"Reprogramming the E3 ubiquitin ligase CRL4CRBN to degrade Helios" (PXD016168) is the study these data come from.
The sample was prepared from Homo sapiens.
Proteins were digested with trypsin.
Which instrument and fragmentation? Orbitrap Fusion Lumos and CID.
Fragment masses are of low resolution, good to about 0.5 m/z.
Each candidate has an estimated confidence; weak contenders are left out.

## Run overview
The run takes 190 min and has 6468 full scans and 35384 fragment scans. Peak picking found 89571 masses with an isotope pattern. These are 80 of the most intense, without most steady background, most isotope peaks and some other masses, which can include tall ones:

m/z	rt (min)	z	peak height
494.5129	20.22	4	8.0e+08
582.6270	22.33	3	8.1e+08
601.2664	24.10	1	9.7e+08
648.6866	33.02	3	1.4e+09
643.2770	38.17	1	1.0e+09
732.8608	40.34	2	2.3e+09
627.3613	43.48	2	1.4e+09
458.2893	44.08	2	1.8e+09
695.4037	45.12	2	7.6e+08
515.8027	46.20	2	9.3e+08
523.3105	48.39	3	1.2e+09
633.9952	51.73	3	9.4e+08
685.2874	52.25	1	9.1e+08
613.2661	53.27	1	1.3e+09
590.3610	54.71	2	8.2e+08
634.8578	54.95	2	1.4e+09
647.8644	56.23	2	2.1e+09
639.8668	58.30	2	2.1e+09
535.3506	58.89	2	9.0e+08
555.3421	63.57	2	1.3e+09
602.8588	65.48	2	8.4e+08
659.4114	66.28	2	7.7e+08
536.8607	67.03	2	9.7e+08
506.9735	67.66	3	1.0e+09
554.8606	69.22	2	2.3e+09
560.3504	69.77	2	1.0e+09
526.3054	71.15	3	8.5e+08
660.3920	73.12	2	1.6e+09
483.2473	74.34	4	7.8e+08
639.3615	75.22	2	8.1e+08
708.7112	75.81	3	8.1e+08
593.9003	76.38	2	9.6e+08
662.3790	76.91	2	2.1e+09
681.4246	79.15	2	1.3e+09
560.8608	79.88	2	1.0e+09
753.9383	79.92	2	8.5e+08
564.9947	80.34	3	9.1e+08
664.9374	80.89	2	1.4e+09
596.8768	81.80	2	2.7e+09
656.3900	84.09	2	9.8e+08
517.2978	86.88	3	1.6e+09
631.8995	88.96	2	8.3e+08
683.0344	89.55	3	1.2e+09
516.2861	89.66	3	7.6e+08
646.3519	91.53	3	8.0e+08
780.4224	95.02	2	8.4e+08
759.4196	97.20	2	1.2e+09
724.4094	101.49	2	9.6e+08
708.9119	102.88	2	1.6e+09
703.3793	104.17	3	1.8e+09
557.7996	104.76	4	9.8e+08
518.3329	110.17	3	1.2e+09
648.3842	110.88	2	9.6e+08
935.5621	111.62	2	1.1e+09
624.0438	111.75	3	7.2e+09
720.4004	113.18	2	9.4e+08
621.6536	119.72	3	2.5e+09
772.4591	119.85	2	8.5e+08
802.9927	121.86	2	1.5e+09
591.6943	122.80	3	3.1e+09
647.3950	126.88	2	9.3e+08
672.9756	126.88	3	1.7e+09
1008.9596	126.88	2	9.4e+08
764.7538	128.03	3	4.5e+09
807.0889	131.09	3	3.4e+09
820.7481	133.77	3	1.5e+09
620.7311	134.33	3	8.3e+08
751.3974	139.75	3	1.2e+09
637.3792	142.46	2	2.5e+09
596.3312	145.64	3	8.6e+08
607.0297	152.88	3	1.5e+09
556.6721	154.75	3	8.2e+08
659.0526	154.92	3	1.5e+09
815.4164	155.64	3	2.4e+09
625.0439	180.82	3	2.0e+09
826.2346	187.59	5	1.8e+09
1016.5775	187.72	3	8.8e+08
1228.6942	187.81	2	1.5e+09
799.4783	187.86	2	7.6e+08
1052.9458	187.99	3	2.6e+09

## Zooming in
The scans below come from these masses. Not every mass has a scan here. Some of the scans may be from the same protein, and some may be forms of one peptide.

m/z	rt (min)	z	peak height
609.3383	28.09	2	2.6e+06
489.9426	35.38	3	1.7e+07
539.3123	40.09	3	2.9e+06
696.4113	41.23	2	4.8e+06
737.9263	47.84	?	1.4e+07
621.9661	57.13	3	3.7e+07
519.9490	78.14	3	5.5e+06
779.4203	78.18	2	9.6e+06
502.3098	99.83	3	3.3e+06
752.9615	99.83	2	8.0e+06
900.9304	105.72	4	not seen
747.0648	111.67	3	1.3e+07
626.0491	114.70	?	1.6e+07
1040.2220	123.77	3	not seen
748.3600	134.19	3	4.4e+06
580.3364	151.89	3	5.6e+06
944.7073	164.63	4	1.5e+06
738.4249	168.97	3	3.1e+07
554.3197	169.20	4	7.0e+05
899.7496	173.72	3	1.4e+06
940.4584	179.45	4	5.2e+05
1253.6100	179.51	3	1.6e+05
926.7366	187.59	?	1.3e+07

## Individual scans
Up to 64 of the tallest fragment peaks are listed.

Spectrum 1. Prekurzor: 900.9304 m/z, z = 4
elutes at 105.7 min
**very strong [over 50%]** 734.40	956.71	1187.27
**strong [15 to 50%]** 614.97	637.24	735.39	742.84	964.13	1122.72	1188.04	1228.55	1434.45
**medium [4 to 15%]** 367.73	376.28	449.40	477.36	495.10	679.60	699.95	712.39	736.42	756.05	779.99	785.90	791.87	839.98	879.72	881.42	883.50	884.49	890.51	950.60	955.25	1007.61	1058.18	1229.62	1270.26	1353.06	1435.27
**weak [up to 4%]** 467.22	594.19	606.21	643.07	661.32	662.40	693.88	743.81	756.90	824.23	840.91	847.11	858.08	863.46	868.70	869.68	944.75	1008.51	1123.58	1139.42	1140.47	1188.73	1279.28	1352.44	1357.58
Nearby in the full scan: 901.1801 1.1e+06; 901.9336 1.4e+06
Fragment matches: 376.28 y1, 477.36 y2, 637.24 y3, 734.40 y4, 367.73 y4 2+, 1228.55 y8, 614.97 y8 2+, 1357.58 y9, 712.39 b8 2+, 756.05 b9 2+, 839.98 b11 2+, 890.51 b12 2+, 964.13 b13 2+, 1007.61 b14 2+, 1058.18 b15 2+, 1122.72 b16 2+, 1187.27 b17 2+, 1279.28 b19 2+, 1353.06 b20 2+, 1434.45 b21 2+, 735.39 y4 M+1, 1229.62 y8 M+1
Best candidate: (tmt)-K(tmt)C(cam)EESDSESPATFSTEEPSFYPC(cam)TK(tmt)
Reliability: confident, 99%

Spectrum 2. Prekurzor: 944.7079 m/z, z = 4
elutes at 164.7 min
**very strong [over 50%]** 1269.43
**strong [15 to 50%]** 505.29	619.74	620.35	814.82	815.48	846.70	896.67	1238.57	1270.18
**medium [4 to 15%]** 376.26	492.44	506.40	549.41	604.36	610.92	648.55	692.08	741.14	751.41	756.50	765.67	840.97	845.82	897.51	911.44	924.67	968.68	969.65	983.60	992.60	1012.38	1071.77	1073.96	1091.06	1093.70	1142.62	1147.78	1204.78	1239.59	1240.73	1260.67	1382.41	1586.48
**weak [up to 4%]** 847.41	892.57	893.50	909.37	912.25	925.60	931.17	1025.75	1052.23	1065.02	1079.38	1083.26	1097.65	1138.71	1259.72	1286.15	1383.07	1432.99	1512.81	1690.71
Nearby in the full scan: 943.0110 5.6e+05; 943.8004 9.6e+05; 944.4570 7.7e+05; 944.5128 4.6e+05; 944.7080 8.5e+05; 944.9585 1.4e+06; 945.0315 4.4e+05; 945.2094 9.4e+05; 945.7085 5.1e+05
Fragment matches: 376.26 y1, 505.29 y2, 604.36 y3, 751.41 y4, 911.44 y5, 1012.38 y6, 1238.57 y8, 619.74 y8 2+, 992.60 y15 2+, 983.60 b7, 492.44 b7 2+, 1097.65 b8, 549.41 b8 2+, 648.55 b10 2+, 814.82 b13 2+, 896.67 b14 2+, 968.68 b16 2+, 1025.75 b17 2+, 1083.26 b18 2+, 1147.78 b19 2+, 1204.78 b20 2+, 1269.43 b21 2+, 846.70 b21 3+, 1382.41 b23 2+, 893.50 y5-H2O, 1065.02 y16-H2O 2+, 756.50 b12-H2O 2+, 506.40 y2 M+1, 912.25 y5 M+1, 1239.59 y8 M+1
Best candidate: (tmt)-LTVHGFVNPTSFVYGSNDENEPETC(cam)M(ox)VEK(tmt) isolated at M+1
Reliability: confident, 99%

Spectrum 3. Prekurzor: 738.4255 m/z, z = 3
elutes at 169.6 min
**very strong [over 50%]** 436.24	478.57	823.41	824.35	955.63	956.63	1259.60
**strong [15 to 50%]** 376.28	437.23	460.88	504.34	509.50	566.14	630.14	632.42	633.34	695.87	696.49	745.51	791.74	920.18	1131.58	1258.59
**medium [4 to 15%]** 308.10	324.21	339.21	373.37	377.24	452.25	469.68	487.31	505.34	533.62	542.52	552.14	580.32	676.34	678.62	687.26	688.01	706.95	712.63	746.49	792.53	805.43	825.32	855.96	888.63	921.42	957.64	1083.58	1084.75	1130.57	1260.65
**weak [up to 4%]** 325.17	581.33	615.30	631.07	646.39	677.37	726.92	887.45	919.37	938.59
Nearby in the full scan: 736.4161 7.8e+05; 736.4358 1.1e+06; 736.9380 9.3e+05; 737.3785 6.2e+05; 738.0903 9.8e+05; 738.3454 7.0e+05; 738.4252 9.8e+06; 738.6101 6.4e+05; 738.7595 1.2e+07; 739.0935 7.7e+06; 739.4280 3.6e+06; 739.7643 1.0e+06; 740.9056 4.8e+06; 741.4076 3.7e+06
Fragment matches: 376.28 y1, 504.34 y2, 632.42 y3, 745.51 y4, 373.37 y4 2+, 955.63 y6, 478.57 y6 2+, 1083.58 y7, 542.52 y7 2+, 695.87 y10 2+, 676.34 b4, 823.41 b5, 460.88 b6 2+, 509.50 b7 2+, 1130.57 b8, 566.14 b8 2+, 1258.59 b9, 630.14 b9 2+, 678.62 b10 2+, 791.74 b12 2+, 487.31 y2-NH3, 938.59 y6-NH3, 805.43 b5-H2O, 377.24 y1 M+1, 505.34 y2 M+1, 633.34 y3 M+1, 677.37 b4 M+1, 746.49 y4 M+1
Best candidate: (tmt)-STEEFPPLQPILQQK(tmt)
Reliability: confident, 99%

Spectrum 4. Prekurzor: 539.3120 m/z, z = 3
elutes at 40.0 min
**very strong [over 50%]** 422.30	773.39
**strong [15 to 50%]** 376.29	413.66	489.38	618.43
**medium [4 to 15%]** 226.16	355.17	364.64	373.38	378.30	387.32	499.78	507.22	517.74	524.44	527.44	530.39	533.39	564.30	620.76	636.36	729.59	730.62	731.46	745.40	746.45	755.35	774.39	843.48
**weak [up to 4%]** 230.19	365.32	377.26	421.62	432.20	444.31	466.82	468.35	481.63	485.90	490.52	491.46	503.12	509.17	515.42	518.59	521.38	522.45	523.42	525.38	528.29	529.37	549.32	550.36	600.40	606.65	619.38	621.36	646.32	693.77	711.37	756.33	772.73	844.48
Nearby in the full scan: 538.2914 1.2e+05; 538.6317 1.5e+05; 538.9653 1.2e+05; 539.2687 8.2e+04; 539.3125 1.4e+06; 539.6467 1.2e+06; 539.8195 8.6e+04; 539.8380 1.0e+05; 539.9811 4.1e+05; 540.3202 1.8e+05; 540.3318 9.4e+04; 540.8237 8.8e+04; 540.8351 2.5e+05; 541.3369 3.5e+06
Fragment matches: 376.29 y1, 489.38 y2, 618.43 y3, 746.45 y4, 843.48 y5, 422.30 y5 2+, 549.32 b3, 636.36 b4, 773.39 b5, 387.32 b5 2+, 499.78 b7 2+, 564.30 b8 2+, 600.40 y3-H2O, 755.35 b5-H2O, 521.38 a3, 533.39 precursor-H2O 3+, 377.26 y1 M+1, 490.52 y2 M+1, 619.38 y3 M+1, 756.33 b5-H2O M+1, 774.39 b5 M+1, 844.48 y5 M+1
Best candidate: (tmt)-AFTSHPQELK(tmt)
Reliability: confident, 99%

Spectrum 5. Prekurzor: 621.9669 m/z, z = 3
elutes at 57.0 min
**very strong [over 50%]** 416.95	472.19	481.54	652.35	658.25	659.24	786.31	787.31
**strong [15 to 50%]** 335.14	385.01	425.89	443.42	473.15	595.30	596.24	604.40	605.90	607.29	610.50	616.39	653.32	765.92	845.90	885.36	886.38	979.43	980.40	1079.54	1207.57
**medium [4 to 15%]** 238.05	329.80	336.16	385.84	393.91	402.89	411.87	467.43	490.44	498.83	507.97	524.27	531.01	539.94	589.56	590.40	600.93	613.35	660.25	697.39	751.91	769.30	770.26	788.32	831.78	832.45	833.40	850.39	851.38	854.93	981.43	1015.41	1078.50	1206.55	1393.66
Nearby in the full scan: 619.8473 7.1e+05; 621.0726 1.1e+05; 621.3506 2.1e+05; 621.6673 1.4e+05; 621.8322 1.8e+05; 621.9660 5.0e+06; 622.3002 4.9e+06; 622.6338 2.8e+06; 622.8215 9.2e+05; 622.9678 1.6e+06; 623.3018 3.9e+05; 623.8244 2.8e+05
Fragment matches: nothing assigned
Best candidate: none found

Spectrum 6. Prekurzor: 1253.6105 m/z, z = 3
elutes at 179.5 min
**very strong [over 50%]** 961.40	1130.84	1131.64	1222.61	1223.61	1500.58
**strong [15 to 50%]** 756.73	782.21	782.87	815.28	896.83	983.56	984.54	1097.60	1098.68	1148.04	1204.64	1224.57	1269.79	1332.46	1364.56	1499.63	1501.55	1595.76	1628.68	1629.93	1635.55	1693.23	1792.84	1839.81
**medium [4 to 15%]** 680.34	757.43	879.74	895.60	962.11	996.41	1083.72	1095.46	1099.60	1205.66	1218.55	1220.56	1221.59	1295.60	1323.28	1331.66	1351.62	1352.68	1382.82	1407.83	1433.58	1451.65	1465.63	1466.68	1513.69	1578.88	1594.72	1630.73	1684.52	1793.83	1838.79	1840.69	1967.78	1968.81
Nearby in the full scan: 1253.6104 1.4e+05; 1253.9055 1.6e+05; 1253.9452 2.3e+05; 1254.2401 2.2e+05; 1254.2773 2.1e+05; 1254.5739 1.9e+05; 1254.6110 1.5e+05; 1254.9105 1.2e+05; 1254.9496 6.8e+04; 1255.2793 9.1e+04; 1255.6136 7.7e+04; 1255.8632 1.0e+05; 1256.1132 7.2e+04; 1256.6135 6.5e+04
Fragment matches: 895.60 y5, 996.41 y6, 1222.61 y8, 1351.62 y9, 1465.63 y10, 1594.72 y11, 1967.78 y15, 1331.66 y21 2+, 680.34 b4, 983.56 b7, 1097.60 b8, 1295.60 b10, 1382.82 b11, 1628.68 b13, 815.28 b13 2+, 896.83 b14 2+, 1148.04 b19 2+, 1204.64 b20 2+ or y8-H2O, 1223.61 y8 M+1, 1352.68 y9 M+1, 1466.68 y10 M+1, 1968.81 y15 M+1
Best candidate: (tmt)-LTVHGFVNPTSFVYGSNDENEPETC(cam)MVEK(tmt)
Reliability: probable, 90%

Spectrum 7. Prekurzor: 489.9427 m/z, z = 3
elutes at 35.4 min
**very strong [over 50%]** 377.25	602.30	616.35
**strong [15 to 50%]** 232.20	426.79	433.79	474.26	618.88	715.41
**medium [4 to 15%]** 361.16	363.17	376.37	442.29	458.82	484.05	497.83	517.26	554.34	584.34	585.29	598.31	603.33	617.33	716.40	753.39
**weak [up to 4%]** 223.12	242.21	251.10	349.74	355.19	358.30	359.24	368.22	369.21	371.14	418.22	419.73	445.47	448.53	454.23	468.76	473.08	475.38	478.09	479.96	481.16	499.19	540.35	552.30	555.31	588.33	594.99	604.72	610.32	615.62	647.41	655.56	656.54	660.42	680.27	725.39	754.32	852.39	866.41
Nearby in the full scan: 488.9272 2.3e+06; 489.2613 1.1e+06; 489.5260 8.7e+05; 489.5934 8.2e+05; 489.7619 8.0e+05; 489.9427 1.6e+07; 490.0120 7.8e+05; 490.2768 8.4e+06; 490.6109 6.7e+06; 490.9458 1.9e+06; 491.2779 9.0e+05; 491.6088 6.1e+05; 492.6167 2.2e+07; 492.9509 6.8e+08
Fragment matches: 232.20 y2, 361.16 y3, 474.26 y4, 602.30 y5, 715.41 y6, 358.30 y6 2+, 426.79 y7 2+, 517.26 b3, 616.35 b4, 753.39 b5, 377.25 b5 2+, 866.41 b6, 433.79 b6 2+, 497.83 b7 2+, 554.34 b8 2+, 618.88 b9 2+, 647.41 b10 2+, 584.34 y5-H2O, 585.29 y5-NH3, 598.31 b4-H2O, 588.33 a4, 484.05 precursor-H2O 3+, 475.38 y4 M+1, 603.33 y5 M+1, 617.33 b4 M+1, 716.40 y6 M+1, 754.32 b5 M+1
Best candidate: (tmt)-EASVHIQLEGR
Reliability: confident, 99%

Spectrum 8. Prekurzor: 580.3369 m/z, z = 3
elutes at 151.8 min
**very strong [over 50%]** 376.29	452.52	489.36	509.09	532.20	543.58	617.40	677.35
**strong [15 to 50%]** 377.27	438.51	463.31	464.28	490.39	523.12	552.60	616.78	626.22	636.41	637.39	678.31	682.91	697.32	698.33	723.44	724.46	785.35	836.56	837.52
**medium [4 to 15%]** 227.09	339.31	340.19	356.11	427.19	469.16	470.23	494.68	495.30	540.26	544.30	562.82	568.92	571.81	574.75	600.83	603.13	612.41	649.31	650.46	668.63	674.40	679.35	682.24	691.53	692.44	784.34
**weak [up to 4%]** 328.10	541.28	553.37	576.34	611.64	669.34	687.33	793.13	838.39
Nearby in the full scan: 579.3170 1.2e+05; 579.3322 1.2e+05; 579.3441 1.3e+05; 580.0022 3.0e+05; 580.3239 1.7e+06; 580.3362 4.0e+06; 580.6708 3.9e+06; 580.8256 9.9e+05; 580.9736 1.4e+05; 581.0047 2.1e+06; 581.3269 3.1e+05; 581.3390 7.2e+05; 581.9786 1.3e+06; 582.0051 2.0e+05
Fragment matches: 376.29 y1, 489.36 y2, 636.41 y3, 723.44 y4, 836.56 y5, 532.20 y7 2+, 540.26 b2, 677.35 b3, 452.52 b5 2+, 509.09 b6 2+, 552.60 b7 2+, 626.22 b8 2+, 616.78 b8-H2O 2+, 649.31 a3, 490.39 y2 M+1
Best candidate: (tmt)-FYHPELSFLK(tmt)
Reliability: confident, 99%

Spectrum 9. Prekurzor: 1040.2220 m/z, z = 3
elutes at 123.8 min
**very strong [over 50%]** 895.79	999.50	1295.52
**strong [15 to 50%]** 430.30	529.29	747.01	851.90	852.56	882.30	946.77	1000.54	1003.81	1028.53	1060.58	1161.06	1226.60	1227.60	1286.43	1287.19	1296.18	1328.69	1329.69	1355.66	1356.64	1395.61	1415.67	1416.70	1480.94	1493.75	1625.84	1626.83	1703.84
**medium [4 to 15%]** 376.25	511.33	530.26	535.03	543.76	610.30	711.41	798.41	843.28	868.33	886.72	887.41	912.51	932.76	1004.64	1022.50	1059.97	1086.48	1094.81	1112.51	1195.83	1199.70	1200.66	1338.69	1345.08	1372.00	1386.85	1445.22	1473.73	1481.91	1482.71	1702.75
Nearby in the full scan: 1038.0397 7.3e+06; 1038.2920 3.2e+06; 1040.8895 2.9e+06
Fragment matches: 376.25 y1, 610.30 y3, 711.41 y4, 798.41 y5, 912.51 y6, 999.50 y7, 1112.51 y8, 1226.60 y9, 1355.66 y10, 747.01 y11 2+, 1702.75 y13, 851.90 y13 2+, 895.79 y14 2+, 1295.52 y22 2+, 1345.08 y23 2+, 1395.61 y24 2+, 430.30 b2, 529.29 b3, 1086.48 b9, 543.76 b9 2+, 1199.70 b10, 1328.69 b11, 1415.67 b12, 1625.84 b14, 882.30 b15 2+, 946.77 b16 2+, 1003.81 b17 2+, 1059.97 b18 2+, 1161.06 b20 2+, 1372.00 b24 2+, 1338.69 y10-NH3, 511.33 b3-H2O, 530.26 b3 M+1, 1000.54 y7 M+1, 1200.66 b10 M+1, 1227.60 y9 M+1, 1329.69 b11 M+1, 1356.64 y10 M+1, 1416.70 b12 M+1, 1626.83 b14 M+1
Best candidate: (tmt)-VTVPTSGNTIESPLHENISNSTSFK(tmt) isolated at M+1
Reliability: likely, 70%
Also possible: (tmt)-VTVPTSGNTIESPLHEN(deam)ISNSTSFK(tmt) (unlikely, 25%)
Deamidation and a 13C precursor both add about 1 Da.

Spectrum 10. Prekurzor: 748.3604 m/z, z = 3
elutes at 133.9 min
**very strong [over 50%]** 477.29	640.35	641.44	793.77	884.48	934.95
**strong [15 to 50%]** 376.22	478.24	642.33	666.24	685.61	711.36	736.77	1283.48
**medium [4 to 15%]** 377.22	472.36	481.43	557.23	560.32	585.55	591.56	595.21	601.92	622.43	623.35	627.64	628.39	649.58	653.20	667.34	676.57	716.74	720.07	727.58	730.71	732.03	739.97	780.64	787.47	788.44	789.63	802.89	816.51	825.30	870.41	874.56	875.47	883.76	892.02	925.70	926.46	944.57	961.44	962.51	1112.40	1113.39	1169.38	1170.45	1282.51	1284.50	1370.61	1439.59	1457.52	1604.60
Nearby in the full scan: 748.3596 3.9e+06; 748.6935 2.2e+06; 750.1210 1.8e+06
Fragment matches: 376.22 y1, 477.29 y2, 640.35 y3, 787.47 y4, 874.56 y5, 961.44 y6, 481.43 y6 2+, 601.92 y9 2+, 595.21 b5, 666.24 b6, 1112.40 b10, 1169.38 b11, 585.55 b11 2+, 1282.51 b12, 685.61 b13 2+, 883.76 b16 2+, 622.43 y3-H2O, 1439.59 b14-NH3, 793.77 b15-H2O 2+, 377.22 y1 M+1, 478.24 y2 M+1, 667.34 b6 M+1
Best candidate: FGENFASC(cam)QAGISSFYTK(tmt)
Reliability: confident, 99%

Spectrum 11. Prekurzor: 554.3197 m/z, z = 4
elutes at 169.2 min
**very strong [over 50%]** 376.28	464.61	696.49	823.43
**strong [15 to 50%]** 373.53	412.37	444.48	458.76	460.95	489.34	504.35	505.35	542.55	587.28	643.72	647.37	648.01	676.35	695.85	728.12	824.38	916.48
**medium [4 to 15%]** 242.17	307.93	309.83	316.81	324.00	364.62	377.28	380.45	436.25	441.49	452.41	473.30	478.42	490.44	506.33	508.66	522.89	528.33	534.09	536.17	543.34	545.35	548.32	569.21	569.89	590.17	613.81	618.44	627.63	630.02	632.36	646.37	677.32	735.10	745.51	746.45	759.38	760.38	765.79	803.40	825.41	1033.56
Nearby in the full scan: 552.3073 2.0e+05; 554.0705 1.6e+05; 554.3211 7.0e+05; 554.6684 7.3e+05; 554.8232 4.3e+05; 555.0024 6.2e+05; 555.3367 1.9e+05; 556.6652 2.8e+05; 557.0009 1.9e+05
Fragment matches: 376.28 y1, 504.35 y2, 632.36 y3, 316.81 y3 2+, 745.51 y4, 373.53 y4 2+, 478.42 y6 2+, 542.55 y7 2+, 647.37 y9 2+, 695.85 y10 2+, 676.35 b4, 823.43 b5, 630.02 b9 2+, 735.10 b11 2+, 377.28 y1 M+1, 677.32 b4 M+1
Best candidate: (tmt)-STEEFPPLQPILQQK(tmt) isolated at M+1
Reliability: confident, 99%

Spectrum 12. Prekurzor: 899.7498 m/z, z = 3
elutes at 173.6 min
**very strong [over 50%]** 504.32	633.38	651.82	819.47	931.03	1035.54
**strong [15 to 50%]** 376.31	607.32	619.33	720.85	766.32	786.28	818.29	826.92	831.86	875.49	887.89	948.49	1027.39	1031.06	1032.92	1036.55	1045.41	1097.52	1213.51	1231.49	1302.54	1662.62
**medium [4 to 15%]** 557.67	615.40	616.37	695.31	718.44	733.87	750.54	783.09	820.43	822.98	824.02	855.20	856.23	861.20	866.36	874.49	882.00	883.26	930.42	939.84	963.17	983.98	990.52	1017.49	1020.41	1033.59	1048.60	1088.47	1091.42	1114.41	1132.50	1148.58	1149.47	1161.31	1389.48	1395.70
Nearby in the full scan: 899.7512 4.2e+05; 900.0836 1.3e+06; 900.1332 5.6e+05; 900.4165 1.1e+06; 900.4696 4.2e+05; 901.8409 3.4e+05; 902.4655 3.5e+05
Fragment matches: 376.31 y1, 504.32 y2, 633.38 y3, 819.47 y4, 948.49 y5, 1035.54 y6, 1148.58 y7, 1395.70 y9, 733.87 y10 2+, 1045.41 b7, 1132.50 b8, 1231.49 b9, 1302.54 b10, 651.82 b10 2+, 1389.48 b11, 695.31 b11 2+, 1662.62 b13, 831.86 b13 2+, 875.49 b14 2+, 939.84 b15 2+, 1032.92 b16 2+, 1097.52 b17 2+, 615.40 y3-H2O, 874.49 y13-H2O 2+, 1027.39 b7-H2O, 1114.41 b8-H2O, 1213.51 b9-H2O, 607.32 b9-H2O 2+, 766.32 b12-H2O 2+, 783.09 b13-H3PO4 2+, 822.98 b13-H2O 2+, 866.36 b14-H2O 2+, 931.03 b15-H2O 2+, 983.98 b16-H3PO4 2+, 1048.60 b17-H3PO4 2+, 1088.47 b17-H2O 2+, 616.37 b9 2+ or y3-NH3, 1017.49 y6-H2O or a7, 820.43 y4 M+1, 1036.55 y6 M+1
Best candidate: (tmt)-SNS(ph)C(cam)SSISVASC(cam)ISEWEQK(tmt)
Reliability: possible, 40%
Also possible: (tmt)-SNSC(cam)S(ph)SISVASC(cam)ISEWEQK(tmt) (unlikely, 35%); (tmt)-SNSC(cam)SS(ph)ISVASC(cam)ISEWEQK(tmt) (unlikely, 10%); (tmt)-S(ph)NSC(cam)SSISVASC(cam)ISEWEQK(tmt) (unlikely, 10%)
Too few site-determining ions to place the modification firmly.

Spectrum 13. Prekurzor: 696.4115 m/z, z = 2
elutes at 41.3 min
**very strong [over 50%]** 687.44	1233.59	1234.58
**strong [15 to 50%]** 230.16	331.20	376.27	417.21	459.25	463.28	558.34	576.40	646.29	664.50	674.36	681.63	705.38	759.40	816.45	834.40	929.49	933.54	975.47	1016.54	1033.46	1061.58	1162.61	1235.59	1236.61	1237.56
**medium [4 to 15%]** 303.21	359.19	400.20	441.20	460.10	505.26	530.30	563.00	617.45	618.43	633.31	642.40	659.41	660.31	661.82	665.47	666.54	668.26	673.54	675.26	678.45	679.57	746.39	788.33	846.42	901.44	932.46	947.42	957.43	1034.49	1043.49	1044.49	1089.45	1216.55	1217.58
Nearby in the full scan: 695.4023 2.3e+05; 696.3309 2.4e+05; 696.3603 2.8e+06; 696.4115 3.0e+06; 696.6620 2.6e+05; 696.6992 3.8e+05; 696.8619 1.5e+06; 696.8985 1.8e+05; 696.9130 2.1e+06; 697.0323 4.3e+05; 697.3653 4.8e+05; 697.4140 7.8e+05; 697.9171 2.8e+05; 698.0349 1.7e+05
Fragment matches: 376.27 y1, 463.28 y2, 576.40 y3, 705.38 y4, 834.40 y5, 933.54 y6, 1061.58 y7, 331.20 b1, 459.25 b2, 558.34 b3, 816.45 b5, 929.49 b6, 1016.54 b7, 359.19 y1-NH3, 1043.49 y7-H2O, 441.20 b2-H2O, 303.21 a1, 530.30 a3, 659.41 a4, 788.33 a5, 901.44 a6, 687.44 precursor-H2O 2+, 460.10 b2 M+1
Best candidate: (tmt)-TQVEELSK(tmt)
Reliability: confident, 99%

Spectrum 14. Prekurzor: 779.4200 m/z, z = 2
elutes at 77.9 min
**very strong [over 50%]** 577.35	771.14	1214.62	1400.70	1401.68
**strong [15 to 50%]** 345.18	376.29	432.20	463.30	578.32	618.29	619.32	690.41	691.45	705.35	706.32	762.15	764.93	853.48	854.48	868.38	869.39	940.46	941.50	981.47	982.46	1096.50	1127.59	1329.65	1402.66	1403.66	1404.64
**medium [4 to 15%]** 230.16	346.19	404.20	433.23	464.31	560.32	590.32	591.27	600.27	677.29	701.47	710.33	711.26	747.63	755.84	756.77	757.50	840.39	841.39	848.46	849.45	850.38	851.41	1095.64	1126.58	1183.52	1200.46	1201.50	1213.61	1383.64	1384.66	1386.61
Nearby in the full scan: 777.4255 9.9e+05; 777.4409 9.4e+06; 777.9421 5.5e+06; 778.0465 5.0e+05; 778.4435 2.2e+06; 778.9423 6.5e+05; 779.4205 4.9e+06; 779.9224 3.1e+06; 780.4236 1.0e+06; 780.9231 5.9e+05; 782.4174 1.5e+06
Fragment matches: 376.29 y1, 463.30 y2, 577.35 y3, 690.41 y4, 853.48 y5, 940.46 y6, 1126.58 y7, 1213.61 y8, 345.18 b1, 432.20 b2, 618.29 b3, 705.35 b4, 868.38 b5, 981.47 b6, 1095.64 b7, 560.32 y3-NH3, 600.27 b3-H2O, 850.38 b5-H2O, 404.20 a2, 590.32 a3, 677.29 a4, 840.39 a5, 433.23 b2 M+1, 464.31 y2 M+1
Best candidate: (tmt)-DSWSYINSK(tmt)
Reliability: confident, 99%

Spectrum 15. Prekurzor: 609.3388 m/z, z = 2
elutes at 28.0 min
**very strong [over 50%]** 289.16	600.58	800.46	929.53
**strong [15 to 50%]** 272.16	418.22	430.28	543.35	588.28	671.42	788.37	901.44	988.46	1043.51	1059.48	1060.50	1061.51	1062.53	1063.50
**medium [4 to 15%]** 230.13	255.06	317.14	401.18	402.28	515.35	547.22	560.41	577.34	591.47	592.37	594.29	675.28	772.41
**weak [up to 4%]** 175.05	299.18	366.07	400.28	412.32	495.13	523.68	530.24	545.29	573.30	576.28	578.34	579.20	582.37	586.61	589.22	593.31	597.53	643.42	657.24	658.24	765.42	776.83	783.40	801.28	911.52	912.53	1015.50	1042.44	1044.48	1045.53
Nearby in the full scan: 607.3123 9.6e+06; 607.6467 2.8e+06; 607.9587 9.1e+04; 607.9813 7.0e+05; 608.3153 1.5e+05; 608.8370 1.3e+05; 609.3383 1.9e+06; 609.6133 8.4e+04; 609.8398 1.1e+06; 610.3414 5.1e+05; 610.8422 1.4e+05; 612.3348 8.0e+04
Fragment matches: 175.05 y1, 418.22 y3, 547.22 y4, 675.28 y5, 788.37 y6, 901.44 y7, 317.14 b1, 430.28 b2, 543.35 b3, 671.42 b4, 800.46 b5, 929.53 b6, 1043.51 b7, 272.16 y2-NH3, 400.28 y3-H2O, 401.18 y3-NH3, 530.24 y4-NH3, 657.24 y5-H2O, 412.32 b2-H2O, 783.40 b5-NH3, 911.52 b6-H2O, 402.28 a2, 515.35 a3, 643.42 a4, 772.41 a5, 1015.50 a7, 289.16 y2 or a1, 600.58 precursor-H2O 2+, 801.28 b5 M+1, 1044.48 b7 M+1
Best candidate: (tmt)-SILQEENR
Reliability: confident, 99%

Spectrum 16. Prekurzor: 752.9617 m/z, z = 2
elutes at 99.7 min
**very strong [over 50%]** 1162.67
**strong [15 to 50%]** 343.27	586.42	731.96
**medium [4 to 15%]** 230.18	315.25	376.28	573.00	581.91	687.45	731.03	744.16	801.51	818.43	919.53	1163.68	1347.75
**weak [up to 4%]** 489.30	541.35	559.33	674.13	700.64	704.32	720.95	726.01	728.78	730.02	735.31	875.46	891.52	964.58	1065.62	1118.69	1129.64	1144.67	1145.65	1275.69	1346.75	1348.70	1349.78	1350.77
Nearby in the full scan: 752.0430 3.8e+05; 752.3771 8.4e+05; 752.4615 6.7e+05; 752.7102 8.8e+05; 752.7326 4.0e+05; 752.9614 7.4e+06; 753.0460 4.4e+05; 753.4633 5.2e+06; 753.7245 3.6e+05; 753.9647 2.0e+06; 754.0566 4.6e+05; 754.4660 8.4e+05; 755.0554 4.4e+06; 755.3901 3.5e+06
Fragment matches: 376.28 y1, 489.30 y2, 586.42 y3, 687.45 y4, 964.58 y6, 1162.67 y8, 581.91 y8 2+, 343.27 b1, 541.35 b3, 704.32 b4, 818.43 b5, 919.53 b6, 1129.64 b8, 1144.67 y8-H2O, 573.00 y8-H2O 2+, 315.25 a1, 744.16 precursor-H2O 2+, 1163.68 y8 M+1
Best candidate: (tmt)-IPTYNTPLK(tmt)
Reliability: confident, 99%

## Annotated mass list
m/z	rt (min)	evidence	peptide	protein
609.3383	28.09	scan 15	(tmt)-SILQEENR	ITGA4
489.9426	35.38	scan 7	(tmt)-EASVHIQLEGR	ITGA4
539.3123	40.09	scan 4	(tmt)-AFTSHPQELK(tmt)	NPHP4
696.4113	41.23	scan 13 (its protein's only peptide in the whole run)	(tmt)-TQVEELSK(tmt)	AGGF1 (rests on one peptide)
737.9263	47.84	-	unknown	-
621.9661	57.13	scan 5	unknown	-
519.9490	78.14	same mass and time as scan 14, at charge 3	(tmt)-DSWSYINSK(tmt)	ITGA4
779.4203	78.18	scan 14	(tmt)-DSWSYINSK(tmt)	ITGA4
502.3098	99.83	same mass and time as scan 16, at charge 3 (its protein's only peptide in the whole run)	(tmt)-IPTYNTPLK(tmt)	KIF23 (rests on one peptide)
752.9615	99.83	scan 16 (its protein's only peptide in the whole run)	(tmt)-IPTYNTPLK(tmt)	KIF23 (rests on one peptide)
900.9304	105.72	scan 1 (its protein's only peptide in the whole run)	(tmt)-K(tmt)C(cam)EESDSESPATFSTEEPSFYPC(cam)TK(tmt)	ZNF644 (rests on one peptide)
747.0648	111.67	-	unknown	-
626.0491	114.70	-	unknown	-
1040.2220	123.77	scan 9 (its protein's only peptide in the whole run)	(tmt)-VTVPTSGNTIESPLHENISNSTSFK(tmt) isolated at M+1 (uncertain)	AGGF1 (rests on one peptide)
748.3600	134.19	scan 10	FGENFASC(cam)QAGISSFYTK(tmt)	ITGA4
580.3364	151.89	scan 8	(tmt)-FYHPELSFLK(tmt)	NPHP4
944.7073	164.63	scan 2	(tmt)-LTVHGFVNPTSFVYGSNDENEPETC(cam)M(ox)VEK(tmt) isolated at M+1	ITGA4
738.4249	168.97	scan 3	(tmt)-STEEFPPLQPILQQK(tmt)	ITGA4
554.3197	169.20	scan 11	(tmt)-STEEFPPLQPILQQK(tmt) isolated at M+1	ITGA4
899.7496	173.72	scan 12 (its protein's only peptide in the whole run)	(tmt)-SNS(ph)C(cam)SSISVASC(cam)ISEWEQK(tmt) (site uncertain)	KIF23 (rests on one peptide)
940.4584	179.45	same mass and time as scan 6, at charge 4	(tmt)-LTVHGFVNPTSFVYGSNDENEPETC(cam)MVEK(tmt)	ITGA4
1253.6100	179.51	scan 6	(tmt)-LTVHGFVNPTSFVYGSNDENEPETC(cam)MVEK(tmt)	ITGA4
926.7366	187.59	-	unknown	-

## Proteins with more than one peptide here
- Scans 2, 3, 6, 7, 10, 11, 14 and 15: 6 peptides of Integrin alpha-4 (ITGA4, P13612). These scans cover residues 191-208, 592-606, 776-804, 912-922, 1011-1018 and 1020-1028 of its 1032 residues.
- Scans 4 and 8: 2 peptides of Nephrocystin-4 (NPHP4, O75161). These scans cover residues 1136-1145 and 1263-1272 of its 1426 residues.
- Scans 9 and 13: 2 peptides of Angiogenic factor with G patch and FHA domains 1 (AGGF1, Q8N302). These scans cover residues 69-76 and 333-357 of its 714 residues.
- Scans 12 and 16: 2 peptides of Kinesin-like protein KIF23 (KIF23, Q02241). These scans cover residues 714-741 of its 960 residues.